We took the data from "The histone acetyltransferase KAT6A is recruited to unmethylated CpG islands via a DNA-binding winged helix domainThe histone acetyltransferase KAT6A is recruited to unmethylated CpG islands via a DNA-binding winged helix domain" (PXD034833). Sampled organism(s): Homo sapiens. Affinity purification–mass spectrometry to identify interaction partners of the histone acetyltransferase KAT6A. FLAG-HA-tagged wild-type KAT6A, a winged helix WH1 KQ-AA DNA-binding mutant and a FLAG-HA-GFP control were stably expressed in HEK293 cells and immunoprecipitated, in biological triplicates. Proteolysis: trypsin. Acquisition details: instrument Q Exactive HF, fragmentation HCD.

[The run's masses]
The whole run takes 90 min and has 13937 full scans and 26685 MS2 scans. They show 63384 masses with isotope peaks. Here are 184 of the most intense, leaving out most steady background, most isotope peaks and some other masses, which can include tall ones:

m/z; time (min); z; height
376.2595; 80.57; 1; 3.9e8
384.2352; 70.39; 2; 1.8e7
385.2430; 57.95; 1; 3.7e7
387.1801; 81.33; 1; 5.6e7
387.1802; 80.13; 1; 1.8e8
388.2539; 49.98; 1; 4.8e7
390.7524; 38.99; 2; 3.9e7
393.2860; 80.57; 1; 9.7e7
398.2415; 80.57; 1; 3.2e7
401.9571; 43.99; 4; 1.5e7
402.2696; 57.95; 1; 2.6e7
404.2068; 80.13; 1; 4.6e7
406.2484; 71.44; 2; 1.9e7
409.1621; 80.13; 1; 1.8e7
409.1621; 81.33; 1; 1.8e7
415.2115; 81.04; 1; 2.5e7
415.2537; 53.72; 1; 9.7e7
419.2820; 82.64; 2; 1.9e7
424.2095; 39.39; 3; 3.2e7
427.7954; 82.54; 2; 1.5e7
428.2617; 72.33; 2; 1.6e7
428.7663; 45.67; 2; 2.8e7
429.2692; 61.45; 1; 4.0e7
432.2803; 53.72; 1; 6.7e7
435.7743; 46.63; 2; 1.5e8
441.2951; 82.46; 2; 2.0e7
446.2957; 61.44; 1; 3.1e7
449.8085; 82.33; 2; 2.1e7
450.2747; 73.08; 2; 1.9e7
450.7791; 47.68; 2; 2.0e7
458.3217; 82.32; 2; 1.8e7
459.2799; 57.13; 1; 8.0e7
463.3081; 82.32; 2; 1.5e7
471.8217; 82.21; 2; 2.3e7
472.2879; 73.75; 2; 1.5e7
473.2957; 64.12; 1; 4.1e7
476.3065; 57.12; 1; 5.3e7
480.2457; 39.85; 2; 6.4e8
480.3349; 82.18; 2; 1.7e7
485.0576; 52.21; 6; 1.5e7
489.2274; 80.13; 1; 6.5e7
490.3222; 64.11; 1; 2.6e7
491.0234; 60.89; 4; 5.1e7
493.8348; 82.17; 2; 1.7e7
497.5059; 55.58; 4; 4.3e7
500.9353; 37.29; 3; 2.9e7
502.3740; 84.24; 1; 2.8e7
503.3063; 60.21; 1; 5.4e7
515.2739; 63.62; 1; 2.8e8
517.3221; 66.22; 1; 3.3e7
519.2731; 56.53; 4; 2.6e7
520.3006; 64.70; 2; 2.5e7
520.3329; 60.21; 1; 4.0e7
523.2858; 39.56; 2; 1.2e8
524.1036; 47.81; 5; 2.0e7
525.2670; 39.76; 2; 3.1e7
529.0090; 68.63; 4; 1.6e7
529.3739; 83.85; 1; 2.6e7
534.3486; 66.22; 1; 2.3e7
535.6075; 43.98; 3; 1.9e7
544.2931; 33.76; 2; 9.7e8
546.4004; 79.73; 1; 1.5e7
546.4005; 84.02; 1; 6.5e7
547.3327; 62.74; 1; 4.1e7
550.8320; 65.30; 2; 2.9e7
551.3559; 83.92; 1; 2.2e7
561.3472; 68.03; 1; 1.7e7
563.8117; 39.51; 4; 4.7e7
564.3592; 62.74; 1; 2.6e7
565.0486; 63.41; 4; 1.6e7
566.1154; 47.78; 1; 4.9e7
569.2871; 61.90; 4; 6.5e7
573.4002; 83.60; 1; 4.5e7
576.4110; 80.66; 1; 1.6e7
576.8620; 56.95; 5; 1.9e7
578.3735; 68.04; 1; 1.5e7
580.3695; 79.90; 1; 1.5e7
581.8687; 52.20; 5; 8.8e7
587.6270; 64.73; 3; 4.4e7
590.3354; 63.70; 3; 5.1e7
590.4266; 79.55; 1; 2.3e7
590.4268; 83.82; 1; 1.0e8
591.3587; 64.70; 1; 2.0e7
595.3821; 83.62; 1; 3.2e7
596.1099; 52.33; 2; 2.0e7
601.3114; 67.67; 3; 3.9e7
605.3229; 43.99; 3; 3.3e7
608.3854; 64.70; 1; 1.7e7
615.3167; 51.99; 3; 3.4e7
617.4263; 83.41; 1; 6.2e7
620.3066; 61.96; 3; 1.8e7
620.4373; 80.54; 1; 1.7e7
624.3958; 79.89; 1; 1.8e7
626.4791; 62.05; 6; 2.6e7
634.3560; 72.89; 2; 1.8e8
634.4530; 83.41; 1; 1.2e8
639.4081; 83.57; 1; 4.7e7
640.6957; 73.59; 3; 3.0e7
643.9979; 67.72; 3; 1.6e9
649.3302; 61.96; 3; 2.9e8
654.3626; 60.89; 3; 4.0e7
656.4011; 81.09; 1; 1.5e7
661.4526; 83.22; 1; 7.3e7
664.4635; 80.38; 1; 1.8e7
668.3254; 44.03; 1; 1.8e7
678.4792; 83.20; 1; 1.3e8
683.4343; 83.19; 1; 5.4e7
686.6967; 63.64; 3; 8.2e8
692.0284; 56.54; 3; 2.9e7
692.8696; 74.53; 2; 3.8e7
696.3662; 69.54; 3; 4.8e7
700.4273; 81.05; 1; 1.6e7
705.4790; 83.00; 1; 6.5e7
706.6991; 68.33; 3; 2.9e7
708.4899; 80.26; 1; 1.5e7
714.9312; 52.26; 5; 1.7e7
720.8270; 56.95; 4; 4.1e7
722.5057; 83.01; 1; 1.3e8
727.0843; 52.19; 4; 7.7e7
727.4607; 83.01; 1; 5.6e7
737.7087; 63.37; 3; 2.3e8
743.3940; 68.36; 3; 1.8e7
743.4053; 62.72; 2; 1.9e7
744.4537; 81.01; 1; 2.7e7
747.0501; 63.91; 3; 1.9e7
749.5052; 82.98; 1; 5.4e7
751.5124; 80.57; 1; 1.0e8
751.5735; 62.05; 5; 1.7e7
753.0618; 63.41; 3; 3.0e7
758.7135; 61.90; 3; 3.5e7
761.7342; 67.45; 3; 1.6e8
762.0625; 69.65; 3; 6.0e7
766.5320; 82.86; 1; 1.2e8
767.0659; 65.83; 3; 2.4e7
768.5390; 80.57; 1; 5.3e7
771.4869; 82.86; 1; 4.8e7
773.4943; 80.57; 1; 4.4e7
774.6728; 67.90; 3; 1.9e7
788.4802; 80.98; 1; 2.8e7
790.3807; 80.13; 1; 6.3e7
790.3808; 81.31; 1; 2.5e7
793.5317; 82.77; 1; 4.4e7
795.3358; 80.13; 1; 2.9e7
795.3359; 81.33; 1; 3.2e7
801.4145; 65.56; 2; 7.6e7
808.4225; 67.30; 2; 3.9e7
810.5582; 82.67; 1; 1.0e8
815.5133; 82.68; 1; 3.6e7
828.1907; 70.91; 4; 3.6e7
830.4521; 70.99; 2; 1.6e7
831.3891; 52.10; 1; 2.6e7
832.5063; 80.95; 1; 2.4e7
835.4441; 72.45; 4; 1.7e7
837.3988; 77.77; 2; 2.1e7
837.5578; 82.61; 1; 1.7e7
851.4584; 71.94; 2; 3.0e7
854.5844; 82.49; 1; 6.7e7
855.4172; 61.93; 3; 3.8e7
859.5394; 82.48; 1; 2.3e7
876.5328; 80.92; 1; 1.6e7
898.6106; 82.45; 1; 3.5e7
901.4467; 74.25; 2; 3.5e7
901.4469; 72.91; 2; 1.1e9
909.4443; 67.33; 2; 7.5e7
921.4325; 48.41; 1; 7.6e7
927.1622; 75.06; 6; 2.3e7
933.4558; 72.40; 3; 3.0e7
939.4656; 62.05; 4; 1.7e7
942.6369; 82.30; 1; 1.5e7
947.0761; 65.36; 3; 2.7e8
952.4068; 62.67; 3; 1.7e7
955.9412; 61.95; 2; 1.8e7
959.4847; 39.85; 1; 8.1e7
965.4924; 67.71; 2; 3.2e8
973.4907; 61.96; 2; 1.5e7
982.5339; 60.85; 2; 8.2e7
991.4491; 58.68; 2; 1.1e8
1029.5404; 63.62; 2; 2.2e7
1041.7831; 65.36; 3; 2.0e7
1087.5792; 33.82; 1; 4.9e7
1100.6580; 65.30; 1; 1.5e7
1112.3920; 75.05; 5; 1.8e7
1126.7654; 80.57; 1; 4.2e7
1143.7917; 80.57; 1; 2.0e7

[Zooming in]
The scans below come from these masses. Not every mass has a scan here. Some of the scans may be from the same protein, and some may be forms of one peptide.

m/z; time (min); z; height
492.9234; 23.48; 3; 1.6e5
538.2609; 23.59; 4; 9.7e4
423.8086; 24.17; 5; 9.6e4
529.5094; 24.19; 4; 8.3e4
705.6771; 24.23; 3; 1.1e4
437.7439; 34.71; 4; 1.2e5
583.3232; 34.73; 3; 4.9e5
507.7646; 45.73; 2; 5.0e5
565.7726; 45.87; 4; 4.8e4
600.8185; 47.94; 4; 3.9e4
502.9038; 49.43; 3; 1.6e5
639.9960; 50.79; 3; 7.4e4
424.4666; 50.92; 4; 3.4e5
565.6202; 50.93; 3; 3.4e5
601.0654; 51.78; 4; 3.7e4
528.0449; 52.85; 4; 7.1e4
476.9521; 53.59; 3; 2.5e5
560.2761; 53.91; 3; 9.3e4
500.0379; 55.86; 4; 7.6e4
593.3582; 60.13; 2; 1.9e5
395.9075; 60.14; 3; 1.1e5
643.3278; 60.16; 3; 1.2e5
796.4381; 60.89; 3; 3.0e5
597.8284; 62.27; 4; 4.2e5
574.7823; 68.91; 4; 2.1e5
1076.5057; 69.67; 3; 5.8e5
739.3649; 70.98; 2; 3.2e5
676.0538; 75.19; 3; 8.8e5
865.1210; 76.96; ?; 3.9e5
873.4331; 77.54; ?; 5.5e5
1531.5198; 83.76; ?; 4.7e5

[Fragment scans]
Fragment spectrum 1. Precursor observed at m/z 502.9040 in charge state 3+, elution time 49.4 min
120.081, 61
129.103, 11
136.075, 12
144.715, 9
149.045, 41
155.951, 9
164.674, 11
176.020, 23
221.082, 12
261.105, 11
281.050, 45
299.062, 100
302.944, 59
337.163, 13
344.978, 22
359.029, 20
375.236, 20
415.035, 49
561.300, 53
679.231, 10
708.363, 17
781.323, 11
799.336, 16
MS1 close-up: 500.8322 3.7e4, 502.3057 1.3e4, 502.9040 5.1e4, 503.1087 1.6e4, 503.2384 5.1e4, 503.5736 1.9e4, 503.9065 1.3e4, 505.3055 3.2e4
Matches:
- AQHPDYSFGELSR (highly likely, 90%)
Identified fragments: 120.081 = immonium F, 561.300 = y5, 375.236 = y3, 708.363 = y6, 799.336 = b7, 337.163 = b3, 136.075 = immonium Y, 781.323 = b7-18

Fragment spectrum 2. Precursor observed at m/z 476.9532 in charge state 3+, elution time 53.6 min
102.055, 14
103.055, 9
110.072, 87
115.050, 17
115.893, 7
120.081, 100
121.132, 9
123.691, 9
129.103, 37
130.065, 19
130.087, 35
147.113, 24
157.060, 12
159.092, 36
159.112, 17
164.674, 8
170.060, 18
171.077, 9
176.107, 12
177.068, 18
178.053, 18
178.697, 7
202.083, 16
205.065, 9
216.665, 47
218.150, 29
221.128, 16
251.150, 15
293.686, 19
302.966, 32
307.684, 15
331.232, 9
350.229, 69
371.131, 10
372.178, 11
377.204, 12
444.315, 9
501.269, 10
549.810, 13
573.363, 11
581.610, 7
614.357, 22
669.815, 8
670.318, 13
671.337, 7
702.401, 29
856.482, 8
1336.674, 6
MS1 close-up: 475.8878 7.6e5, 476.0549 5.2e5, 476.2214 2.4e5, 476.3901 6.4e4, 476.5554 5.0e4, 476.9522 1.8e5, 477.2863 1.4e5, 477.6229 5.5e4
Matches:
- SRKELIEELIAK (almost certain, 99%)
Identified fragments: 129.103 = y1-18, 130.087 = y1-17, 702.401 = y6, 218.150 = y2, 147.113 = y1, 614.357 = b5, 307.684 = b5^2, 102.055 = immonium E, 549.810 = b9^2, 573.363 = y5, 372.178 = internal IEE, 501.269 = b4, 444.315 = y4, 331.232 = y3, 856.482 = b7

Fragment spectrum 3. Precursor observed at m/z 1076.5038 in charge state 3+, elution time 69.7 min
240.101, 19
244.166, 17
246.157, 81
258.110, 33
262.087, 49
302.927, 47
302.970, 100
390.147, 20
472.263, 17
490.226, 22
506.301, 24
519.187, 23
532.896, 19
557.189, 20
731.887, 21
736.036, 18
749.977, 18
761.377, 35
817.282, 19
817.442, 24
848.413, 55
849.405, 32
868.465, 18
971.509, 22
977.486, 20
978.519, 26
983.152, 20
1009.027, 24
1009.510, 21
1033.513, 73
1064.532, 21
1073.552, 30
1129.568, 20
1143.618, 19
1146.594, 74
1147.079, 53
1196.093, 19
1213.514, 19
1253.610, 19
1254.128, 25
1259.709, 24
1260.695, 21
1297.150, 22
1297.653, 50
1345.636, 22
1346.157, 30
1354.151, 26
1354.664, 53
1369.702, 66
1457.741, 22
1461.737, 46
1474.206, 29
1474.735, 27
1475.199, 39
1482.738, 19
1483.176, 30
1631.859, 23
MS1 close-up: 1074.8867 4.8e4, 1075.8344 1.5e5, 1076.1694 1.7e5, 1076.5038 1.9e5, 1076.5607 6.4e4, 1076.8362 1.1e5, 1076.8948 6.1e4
Matches:
- TC(+57.02)QENSDVFQQ(+0.98)EQGISDLLGKSGITEDAR at M+1 (less likely, 30%)
- TC(+57.02)QENSDVFQQEQ(+0.98)GISDLLGKSGITEDAR at M+1 (less likely, 25%)
- TC(+57.02)QENSDVFQQEQGISDLLGKSGITEDAR at M+2 (less likely, 15%)
- TC(+57.02)QENSDVFQ(+0.98)QEQGISDLLGKSGITEDAR at M+1 (less likely, 15%)
Deamidation and a 13C precursor both add about 1 Da.
Identified fragments (top candidate): 246.157 = y2, 1146.594 = y11, 1033.513 = y10, 848.413 = y8, 1354.664 = y25^2, 1147.079 = y21^2, 1297.653 = y24^2, 262.087 = b2, 1461.737 = y14, 761.377 = y7, 258.110 = internal QE, 1073.552 = y20^2, 1483.176 = y27^2, 1346.157 = y25-17^2, 1474.206 = y27-18^2, 1254.128 = y23^2, 1259.709 = y12, 1631.859 = y16, 519.187 = b4, 1345.636 = y25-18^2, 490.226 = y4, 1009.510 = y19^2, 1064.532 = y20-18^2, 390.147 = b3, 1129.568 = y11-17, 817.282 = b7-18

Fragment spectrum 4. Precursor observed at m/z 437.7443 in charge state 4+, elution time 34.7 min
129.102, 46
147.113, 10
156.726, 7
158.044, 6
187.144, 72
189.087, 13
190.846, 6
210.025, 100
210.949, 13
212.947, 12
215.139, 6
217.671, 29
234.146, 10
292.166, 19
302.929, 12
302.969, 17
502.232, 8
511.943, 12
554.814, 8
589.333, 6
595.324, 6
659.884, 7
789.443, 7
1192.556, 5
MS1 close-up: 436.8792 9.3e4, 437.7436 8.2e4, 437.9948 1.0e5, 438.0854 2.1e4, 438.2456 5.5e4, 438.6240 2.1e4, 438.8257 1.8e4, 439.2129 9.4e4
Matches:
- TISEKASNKTVQNLSK (highly likely, 90%)
Identified fragments: 187.144 = a2, 129.102 = y1-18, 511.943 = y14^3, 234.146 = y2, 147.113 = y1, 789.443 = y7, 589.333 = y5, 595.324 = y11^2, 215.139 = b2

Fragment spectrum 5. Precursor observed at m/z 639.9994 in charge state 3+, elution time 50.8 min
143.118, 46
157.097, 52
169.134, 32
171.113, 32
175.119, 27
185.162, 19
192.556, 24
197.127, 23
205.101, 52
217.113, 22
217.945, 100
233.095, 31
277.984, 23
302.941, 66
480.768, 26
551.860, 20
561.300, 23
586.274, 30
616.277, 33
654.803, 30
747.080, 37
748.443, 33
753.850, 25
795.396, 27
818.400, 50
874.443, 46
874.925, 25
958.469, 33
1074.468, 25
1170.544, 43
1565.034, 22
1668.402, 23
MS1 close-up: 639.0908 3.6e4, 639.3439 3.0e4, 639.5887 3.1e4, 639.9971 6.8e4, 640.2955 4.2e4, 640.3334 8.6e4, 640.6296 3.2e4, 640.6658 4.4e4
Matches:
- AVIKAQHPDYSFGELSR (highly likely, 90%)
Identified fragments: 143.118 = a2, 874.443 = y15^2, 1170.544 = y10, 748.443 = b7, 958.469 = y8, 171.113 = b2, 175.119 = y1, 795.396 = y7, 480.768 = b9^2, 753.850 = y13^2, 561.300 = y5

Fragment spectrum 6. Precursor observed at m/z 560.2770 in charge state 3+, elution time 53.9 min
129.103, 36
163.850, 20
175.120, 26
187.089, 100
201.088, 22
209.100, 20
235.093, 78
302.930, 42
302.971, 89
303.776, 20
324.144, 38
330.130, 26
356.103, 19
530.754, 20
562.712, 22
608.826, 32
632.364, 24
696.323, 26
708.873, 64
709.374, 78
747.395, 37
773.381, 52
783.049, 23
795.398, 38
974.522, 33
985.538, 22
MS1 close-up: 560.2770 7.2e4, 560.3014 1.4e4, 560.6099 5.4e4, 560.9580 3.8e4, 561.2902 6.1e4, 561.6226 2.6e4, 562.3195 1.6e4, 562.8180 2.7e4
Matches:
- MMAEELNLDKETVR (highly likely, 90%)
Identified fragments: 235.093 = a2, 709.374 = y12^2 13C, 708.873 = y12^2, 747.395 = y6, 974.522 = y8, 608.826 = y10^2, 330.130 = internal AEE, 175.120 = y1, 632.364 = y5

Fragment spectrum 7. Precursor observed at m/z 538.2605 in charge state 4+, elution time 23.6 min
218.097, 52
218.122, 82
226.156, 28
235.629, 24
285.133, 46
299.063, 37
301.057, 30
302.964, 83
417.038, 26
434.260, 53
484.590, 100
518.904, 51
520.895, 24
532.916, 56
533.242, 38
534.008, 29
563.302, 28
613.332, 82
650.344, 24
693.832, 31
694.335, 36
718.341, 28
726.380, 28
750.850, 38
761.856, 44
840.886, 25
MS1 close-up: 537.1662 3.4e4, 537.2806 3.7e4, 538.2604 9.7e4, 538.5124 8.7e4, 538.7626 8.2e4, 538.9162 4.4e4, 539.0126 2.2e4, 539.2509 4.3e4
Matches:
- GKFHSASASRNEGGNSESSLK (highly likely, 90%)
Identified fragments: 434.260 = y4, 761.856 = y15^2, 750.850 = b15^2, 694.335 = b14^2 13C, 693.832 = b14^2, 534.008 = precursor-17^4, 563.302 = y5, 718.341 = y14^2, 840.886 = y17^2, 235.629 = b4^2

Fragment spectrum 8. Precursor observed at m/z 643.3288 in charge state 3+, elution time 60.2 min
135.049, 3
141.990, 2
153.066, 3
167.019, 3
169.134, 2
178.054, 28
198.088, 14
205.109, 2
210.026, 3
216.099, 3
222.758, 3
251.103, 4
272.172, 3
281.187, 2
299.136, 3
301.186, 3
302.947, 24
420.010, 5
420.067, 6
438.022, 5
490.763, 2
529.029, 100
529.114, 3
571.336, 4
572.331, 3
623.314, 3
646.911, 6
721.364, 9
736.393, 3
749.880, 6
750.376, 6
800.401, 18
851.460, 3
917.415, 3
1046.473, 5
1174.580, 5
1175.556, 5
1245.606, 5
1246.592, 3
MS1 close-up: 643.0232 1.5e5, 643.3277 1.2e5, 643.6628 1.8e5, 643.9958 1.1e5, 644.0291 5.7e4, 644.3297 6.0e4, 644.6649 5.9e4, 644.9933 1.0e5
Matches:
- GSAITGPVAKEC(+57.02)ADLWPR (almost certain, 99%)
Identified fragments: 800.401 = y14^2, 198.088 = b3-18, 721.364 = y12^2, 750.376 = y13^2 13C, 749.880 = y13^2, 1046.473 = y8, 1174.580 = y9, 1245.606 = y10, 571.336 = y4, 272.172 = y2, 216.099 = b3, 736.393 = b9-18, 623.314 = y10^2

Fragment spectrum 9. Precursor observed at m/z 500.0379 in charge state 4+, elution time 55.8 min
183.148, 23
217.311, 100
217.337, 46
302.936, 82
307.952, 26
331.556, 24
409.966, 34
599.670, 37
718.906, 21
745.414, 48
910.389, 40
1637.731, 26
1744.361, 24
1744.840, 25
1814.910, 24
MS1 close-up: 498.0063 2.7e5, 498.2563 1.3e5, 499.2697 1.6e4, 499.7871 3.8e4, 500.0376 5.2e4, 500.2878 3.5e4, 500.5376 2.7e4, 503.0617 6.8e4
Matches:
- KAPPIPLKLKPDYWSDK at M+1 (about even, 60%)
Identified fragments: 745.414 = y12^2, 910.389 = y7, 599.670 = y15^3

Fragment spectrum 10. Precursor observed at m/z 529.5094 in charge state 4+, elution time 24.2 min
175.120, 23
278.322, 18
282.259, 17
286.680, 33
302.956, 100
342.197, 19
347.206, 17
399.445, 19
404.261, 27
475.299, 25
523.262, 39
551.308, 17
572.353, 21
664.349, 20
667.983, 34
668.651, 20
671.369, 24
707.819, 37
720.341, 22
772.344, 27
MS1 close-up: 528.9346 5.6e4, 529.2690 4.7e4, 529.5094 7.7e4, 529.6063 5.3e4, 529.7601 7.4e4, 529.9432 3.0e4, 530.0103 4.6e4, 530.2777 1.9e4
Matches:
- LC(+57.02)EERKPQEEDEPATKR (highly likely, 90%)
Identified fragments: 707.819 = b11^2, 667.983 = y16^3, 286.680 = y5^2, 404.261 = y3, 772.344 = b12^2, 475.299 = y4, 175.120 = y1, 572.353 = y5, 342.197 = y6-18^2

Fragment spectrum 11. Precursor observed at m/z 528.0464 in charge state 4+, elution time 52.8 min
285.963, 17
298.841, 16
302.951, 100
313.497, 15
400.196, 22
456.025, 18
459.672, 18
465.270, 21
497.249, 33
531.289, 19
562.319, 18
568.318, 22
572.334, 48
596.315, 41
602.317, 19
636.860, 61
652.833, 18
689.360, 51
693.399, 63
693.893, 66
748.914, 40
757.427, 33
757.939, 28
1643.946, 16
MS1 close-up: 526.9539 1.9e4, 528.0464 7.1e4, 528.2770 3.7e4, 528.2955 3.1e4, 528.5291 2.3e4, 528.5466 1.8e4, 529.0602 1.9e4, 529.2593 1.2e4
Matches:
- NREPVQLETLSIRGNNIR (highly likely, 90%)
Identified fragments: 693.399 = y12^2, 636.860 = y11^2, 572.334 = y10^2, 596.315 = b5, 748.914 = y13-17^2, 497.249 = b4, 757.427 = y13^2, 400.196 = b3, 568.318 = a5, 465.270 = y8^2

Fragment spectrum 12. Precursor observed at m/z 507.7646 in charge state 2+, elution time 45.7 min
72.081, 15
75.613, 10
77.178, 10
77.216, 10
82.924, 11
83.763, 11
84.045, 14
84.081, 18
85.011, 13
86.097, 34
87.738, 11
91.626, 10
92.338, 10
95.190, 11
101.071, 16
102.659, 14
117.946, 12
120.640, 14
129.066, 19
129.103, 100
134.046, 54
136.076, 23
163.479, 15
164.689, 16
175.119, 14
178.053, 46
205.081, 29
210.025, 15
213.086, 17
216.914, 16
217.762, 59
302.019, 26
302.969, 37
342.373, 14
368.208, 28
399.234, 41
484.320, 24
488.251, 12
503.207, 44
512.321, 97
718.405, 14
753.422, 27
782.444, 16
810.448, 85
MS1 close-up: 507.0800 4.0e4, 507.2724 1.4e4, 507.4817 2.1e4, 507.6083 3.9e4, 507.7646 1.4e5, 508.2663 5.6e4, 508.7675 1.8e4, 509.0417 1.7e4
Matches:
- RLEIPSGGAD (almost certain, 99%)
Identified fragments: 512.321 = b4, 810.448 = b8, 134.046 = y1, 503.207 = y6, 399.234 = b3, 86.097 = immonium L/I, 205.081 = y2, 368.208 = b7-18^2, 753.422 = b7, 484.320 = a4, 84.045 = immonium E-18

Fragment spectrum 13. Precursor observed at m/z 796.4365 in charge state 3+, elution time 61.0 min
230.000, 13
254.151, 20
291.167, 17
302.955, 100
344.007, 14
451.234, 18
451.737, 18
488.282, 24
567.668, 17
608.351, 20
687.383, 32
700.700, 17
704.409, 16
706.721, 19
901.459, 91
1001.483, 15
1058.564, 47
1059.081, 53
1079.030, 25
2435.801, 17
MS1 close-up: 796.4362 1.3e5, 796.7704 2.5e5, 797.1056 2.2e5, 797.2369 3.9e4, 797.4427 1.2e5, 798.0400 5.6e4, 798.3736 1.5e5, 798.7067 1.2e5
Matches:
- ASIPLKDIHVNGQLPAAEEISGK (about even, 60%)
Identified fragments: 901.459 = y9, 1058.564 = y20^2, 687.383 = b13^2, 488.282 = b9^2, 254.151 = b3-18, 451.737 = y9^2 13C, 451.234 = y9^2, 291.167 = y3, 704.409 = internal PLKDIH

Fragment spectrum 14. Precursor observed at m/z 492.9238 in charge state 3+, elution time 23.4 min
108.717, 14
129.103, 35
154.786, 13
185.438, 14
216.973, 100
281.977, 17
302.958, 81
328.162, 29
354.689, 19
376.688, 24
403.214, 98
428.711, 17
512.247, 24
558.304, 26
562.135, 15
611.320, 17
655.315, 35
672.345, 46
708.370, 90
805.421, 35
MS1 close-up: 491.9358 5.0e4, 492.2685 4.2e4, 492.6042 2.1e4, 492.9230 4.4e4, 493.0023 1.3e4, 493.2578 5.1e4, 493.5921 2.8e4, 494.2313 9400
Matches:
- SRGEKNPPVYSSR (highly likely, 90%)
Identified fragments: 403.214 = y7^2, 708.370 = y6, 672.345 = b6, 805.421 = y7, 655.315 = b6-17, 328.162 = b6-17^2, 558.304 = b5, 376.688 = b7-17^2, 512.247 = y4, 354.689 = y6^2, 611.320 = y5

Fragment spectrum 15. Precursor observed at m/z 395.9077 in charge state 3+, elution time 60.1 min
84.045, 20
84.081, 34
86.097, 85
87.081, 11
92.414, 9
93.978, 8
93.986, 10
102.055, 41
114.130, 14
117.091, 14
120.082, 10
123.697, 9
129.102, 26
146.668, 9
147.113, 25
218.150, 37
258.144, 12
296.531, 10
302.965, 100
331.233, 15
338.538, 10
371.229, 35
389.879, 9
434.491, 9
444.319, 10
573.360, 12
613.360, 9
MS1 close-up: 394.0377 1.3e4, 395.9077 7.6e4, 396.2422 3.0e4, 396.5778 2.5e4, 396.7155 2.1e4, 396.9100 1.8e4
Relative to scan 2, the neutral mass is about 243.14 Da lighter. The peaks in common include that scan's y1, y2, y3, y4 and y5. Shifted by that mass: scan 2's b5 to 371.229 (b3 here), b7 to 613.360 (b5 here).
Matches:
- KELIEELIAK (almost certain, 99%)
Identified fragments: 86.097 = immonium L/I, 102.055 = immonium E, 218.150 = y2, 371.229 = b3, 84.081 = immonium K-17, 129.102 = y1-18, 147.113 = y1, 84.045 = immonium E-18, 331.233 = y3, 573.360 = y5, 258.144 = b2, 444.319 = y4, 613.360 = b5

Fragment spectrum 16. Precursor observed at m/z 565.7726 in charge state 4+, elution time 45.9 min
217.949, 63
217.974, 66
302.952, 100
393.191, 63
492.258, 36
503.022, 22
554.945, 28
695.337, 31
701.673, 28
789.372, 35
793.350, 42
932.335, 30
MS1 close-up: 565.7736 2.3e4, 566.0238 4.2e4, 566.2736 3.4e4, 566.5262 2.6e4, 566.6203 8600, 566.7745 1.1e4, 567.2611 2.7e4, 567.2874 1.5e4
Matches:
- SASETHHLLKEAYGDEVMSR (about even, 60%)
Identified fragments: 393.191 = y3, 793.350 = y7, 492.258 = y4

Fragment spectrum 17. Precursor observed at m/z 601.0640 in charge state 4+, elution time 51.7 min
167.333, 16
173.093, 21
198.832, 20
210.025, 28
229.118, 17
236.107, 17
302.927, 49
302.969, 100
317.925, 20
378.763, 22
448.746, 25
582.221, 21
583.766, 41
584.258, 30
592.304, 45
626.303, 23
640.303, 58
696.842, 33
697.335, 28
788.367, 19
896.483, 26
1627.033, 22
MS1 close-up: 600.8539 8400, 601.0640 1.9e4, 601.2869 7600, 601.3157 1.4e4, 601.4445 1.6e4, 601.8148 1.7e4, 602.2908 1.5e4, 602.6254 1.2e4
Matches:
- SSRGN(+0.98)GHFQGHLLLPGEQIQPK (about even, 45%)
- SSRGNGHFQ(+0.98)GHLLLPGEQIQPK (less likely, 5%)
The doubt is over which residue is modified.
Identified fragments (top candidate): 640.303 = b12^2, 583.766 = b11^2, 696.842 = b13^2, 896.483 = y8, 448.746 = y8^2

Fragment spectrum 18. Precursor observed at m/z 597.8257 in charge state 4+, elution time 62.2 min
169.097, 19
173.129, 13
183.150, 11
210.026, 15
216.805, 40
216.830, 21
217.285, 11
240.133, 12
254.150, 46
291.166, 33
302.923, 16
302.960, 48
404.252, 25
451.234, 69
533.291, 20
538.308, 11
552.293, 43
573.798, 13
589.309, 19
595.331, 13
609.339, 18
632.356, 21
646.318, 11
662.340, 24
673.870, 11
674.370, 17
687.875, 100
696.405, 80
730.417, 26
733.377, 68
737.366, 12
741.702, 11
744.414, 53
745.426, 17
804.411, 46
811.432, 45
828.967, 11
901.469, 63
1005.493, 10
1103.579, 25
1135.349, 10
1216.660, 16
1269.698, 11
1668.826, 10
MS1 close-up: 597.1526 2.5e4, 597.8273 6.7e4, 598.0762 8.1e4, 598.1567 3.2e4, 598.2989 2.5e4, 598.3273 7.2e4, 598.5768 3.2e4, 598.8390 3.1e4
Matches:
- ASIPLKDIHVN(+0.98)GQLPAAEEISGK (more likely than not, 65%)
Identified fragments: 687.875 = b13^2, 451.234 = y9^2, 733.377 = y7, 901.469 = y9, 744.414 = b14^2, 804.411 = y8, 254.150 = b3-18, 291.166 = y3, 404.252 = y4, 662.340 = y6, 533.291 = y5, 169.097 = internal PA, 595.331 = b11^2, 240.133 = internal PAA

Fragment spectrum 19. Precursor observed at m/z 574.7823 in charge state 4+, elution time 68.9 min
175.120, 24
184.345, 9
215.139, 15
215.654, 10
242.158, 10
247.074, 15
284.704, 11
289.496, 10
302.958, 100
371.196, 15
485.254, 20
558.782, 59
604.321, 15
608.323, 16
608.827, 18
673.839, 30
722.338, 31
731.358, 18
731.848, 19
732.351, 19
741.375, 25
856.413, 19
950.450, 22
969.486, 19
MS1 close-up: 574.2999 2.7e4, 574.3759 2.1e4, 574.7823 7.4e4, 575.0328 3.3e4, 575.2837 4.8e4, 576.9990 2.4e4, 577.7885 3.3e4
Matches:
- KYDVDTLDMVFLDHWKDR (almost certain, 99%)
Identified fragments: 558.782 = y8^2, 722.338 = b6, 673.839 = y10^2, 741.375 = y5, 175.120 = y1, 950.450 = b8, 485.254 = y7^2, 856.413 = y6, 969.486 = y7, 608.827 = y9^2 13C, 731.358 = y11^2, 608.323 = y9^2, 247.074 = internal DM, 215.139 = internal TL, 371.196 = y5^2, 604.321 = y4

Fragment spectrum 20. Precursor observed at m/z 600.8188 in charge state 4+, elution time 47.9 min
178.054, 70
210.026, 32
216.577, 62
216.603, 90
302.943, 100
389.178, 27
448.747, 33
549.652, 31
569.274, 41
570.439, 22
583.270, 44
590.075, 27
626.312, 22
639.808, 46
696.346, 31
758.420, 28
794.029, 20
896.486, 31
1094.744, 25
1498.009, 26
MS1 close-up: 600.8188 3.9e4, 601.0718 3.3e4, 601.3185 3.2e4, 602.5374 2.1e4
Matches:
- SSRGNGHFQGHLLLPGEQIQPK (about even, 60%)
Identified fragments: 639.808 = b12^2, 583.270 = b11^2, 448.747 = y8^2, 896.486 = y8, 696.346 = b13^2, 389.178 = b11^3

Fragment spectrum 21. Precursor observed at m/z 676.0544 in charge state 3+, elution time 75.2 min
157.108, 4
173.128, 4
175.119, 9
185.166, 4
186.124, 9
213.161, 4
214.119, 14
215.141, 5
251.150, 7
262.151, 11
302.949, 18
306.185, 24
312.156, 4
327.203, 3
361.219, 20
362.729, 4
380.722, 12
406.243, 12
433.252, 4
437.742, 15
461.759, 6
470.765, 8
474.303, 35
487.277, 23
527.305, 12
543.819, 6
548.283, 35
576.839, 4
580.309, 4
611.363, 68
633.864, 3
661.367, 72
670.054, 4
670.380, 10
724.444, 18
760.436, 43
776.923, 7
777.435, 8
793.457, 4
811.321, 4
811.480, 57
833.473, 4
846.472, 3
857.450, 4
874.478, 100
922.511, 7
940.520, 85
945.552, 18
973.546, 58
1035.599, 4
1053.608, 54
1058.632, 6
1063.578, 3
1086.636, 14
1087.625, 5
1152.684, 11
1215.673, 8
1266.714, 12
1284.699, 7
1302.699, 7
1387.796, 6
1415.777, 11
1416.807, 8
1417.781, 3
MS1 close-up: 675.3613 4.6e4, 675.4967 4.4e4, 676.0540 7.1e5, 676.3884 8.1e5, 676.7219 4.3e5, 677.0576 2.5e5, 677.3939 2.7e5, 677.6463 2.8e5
Matches:
- RIYDIVNVLESLHLVSR (almost certain, 99%)
Identified fragments: 874.478 = b7, 940.520 = y8, 661.367 = b5, 611.363 = y5, 973.546 = b8, 811.480 = y7, 1053.608 = y9, 760.436 = b6, 474.303 = y4, 548.283 = b4, 306.185 = y5^2, 487.277 = b8^2, 361.219 = y3, 945.552 = a8, 724.444 = y6, 437.742 = b7^2, 214.119 = internal VN, 1086.636 = b9, 380.722 = b6^2, 406.243 = y7^2, 1266.714 = y11, 527.305 = y9^2, 1415.777 = b12, 262.151 = y2, 1152.684 = y10, 670.380 = precursor-17^3, 186.124 = internal VN-28, 175.119 = y1, 470.765 = y8^2, 1215.673 = b10, 922.511 = y8-18, 1284.699 = b11-18, 251.150 = internal LH, 776.923 = b13^2, 1302.699 = b11, 1387.796 = a12, 461.759 = y8-18^2, 543.819 = b9^2, 1058.632 = a9, 362.729 = y6^2, 576.839 = y10^2, 670.054 = precursor-18^3, 157.108 = y1-18, 433.252 = b3, 213.161 = internal IV, 185.166 = internal IV-28, 833.473 = b14^2, 857.450 = b7-17, 1035.599 = y9-18, 633.864 = y11^2, 327.203 = internal IVN

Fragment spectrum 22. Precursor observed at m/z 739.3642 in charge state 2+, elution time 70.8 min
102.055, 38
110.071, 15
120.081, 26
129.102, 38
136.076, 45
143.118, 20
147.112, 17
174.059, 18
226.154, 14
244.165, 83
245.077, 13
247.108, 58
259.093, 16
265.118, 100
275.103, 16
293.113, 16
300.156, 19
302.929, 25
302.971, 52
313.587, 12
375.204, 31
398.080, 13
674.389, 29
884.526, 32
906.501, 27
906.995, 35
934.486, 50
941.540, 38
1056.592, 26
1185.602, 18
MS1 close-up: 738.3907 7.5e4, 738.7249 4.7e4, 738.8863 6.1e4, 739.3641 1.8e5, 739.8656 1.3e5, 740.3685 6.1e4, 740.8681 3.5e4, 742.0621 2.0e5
Matches:
- EYEDGPLSLVMPK (almost certain, 99%)
Identified fragments: 265.118 = a2, 244.165 = y2, 136.076 = immonium Y, 129.102 = y1-18, 102.055 = a1, 941.540 = y9, 884.526 = y8, 375.204 = y3, 674.389 = y6, 147.112 = y1, 275.103 = b2-18, 293.113 = b2, 226.154 = y2-18, 245.077 = internal ED

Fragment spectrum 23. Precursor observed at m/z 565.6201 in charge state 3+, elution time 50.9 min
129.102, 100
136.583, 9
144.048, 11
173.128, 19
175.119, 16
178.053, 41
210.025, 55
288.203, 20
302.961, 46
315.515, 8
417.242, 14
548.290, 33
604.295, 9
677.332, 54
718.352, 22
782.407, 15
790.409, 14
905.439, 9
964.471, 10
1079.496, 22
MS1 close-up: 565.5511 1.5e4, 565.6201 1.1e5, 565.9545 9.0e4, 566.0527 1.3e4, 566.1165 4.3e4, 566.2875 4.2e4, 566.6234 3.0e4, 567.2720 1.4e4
Matches:
- MKDLKDSSIEMELR (almost certain, 99%)
Identified fragments: 677.332 = y5, 548.290 = y4, 718.352 = y12^2, 1079.496 = y9, 288.203 = y2, 175.119 = y1, 782.407 = y13^2, 417.242 = y3, 790.409 = y6, 964.471 = y8, 905.439 = b8, 604.295 = y10^2

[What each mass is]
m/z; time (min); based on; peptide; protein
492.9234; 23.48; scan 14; SRGEKNPPVYSSR; MGA
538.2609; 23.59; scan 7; GKFHSASASRNEGGNSESSLK; MGA
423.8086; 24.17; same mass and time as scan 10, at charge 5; LC(+57.02)EERKPQEEDEPATKR; E2F7
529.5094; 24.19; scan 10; LC(+57.02)EERKPQEEDEPATKR; E2F7
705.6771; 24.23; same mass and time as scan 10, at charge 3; LC(+57.02)EERKPQEEDEPATKR; E2F7
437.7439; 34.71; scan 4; TISEKASNKTVQNLSK; MGA
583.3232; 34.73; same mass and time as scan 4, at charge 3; TISEKASNKTVQNLSK; MGA
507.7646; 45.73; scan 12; RLEIPSGGAD; E2F7
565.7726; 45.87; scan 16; SASETHHLLKEAYGDEVMSR (uncertain); GVQW3, if the peptide is right
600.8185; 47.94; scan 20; SSRGNGHFQGHLLLPGEQIQPK (uncertain); MGA, if the peptide is right
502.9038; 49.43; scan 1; AQHPDYSFGELSR; PBRM1
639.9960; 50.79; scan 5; AVIKAQHPDYSFGELSR; PBRM1
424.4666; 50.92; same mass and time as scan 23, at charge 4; MKDLKDSSIEMELR; MGA
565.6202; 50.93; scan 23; MKDLKDSSIEMELR; MGA
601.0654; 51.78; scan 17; SSRGN(+0.98)GHFQGHLLLPGEQIQPK (only a guess); MGA, if the peptide is right
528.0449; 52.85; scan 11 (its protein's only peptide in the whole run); NREPVQLETLSIRGNNIR; SNRPD1 (rests on one peptide)
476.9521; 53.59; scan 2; SRKELIEELIAK; NOP14
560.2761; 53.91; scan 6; MMAEELNLDKETVR; GVQW3
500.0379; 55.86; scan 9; KAPPIPLKLKPDYWSDK at M+1 (uncertain); MGA, if the peptide is right
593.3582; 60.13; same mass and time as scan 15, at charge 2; KELIEELIAK; NOP14
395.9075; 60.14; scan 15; KELIEELIAK; NOP14
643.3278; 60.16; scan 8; GSAITGPVAKEC(+57.02)ADLWPR; RPL23
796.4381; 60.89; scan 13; ASIPLKDIHVNGQLPAAEEISGK (uncertain); E2F7, if the peptide is right
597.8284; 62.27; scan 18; ASIPLKDIHVN(+0.98)GQLPAAEEISGK (uncertain); E2F7, if the peptide is right
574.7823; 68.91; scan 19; KYDVDTLDMVFLDHWKDR; COMT
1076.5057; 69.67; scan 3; TC(+57.02)QENSDVFQQ(+0.98)EQGISDLLGKSGITEDAR at M+1 (uncertain); MGA
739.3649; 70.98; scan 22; EYEDGPLSLVMPK; E2F7
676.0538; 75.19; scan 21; RIYDIVNVLESLHLVSR; E2F7
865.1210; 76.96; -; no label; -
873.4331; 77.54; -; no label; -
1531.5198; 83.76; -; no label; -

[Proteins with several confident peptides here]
- Scans 1 and 5: 2 peptides of Protein polybromo-1 (PBRM1, Q86U86). These scans cover residues 1395-1411 of its 1689 residues.
- Scans 2 and 15: 2 peptides of Nucleolar protein 14 (NOP14, P78316). These scans cover residues 188-199 of its 857 residues.
- Scans 3, 4, 7, 14 and 23: 5 peptides of MAX gene-associated protein (MGA, Q8IWI9). These scans cover residues 797-817, 1382-1394, 2088-2103, 2207-2235 and 2780-2793 of its 3065 residues. Scans 9, 17 and 20 may belong here too.
- Scans 10, 12, 21 and 22: 4 peptides of Transcription factor E2F7 (E2F7, Q96AV8). These scans cover residues 185-201, 596-612, 616-628 and 902-911 of its 911 residues. Scans 13 and 18 may belong here too.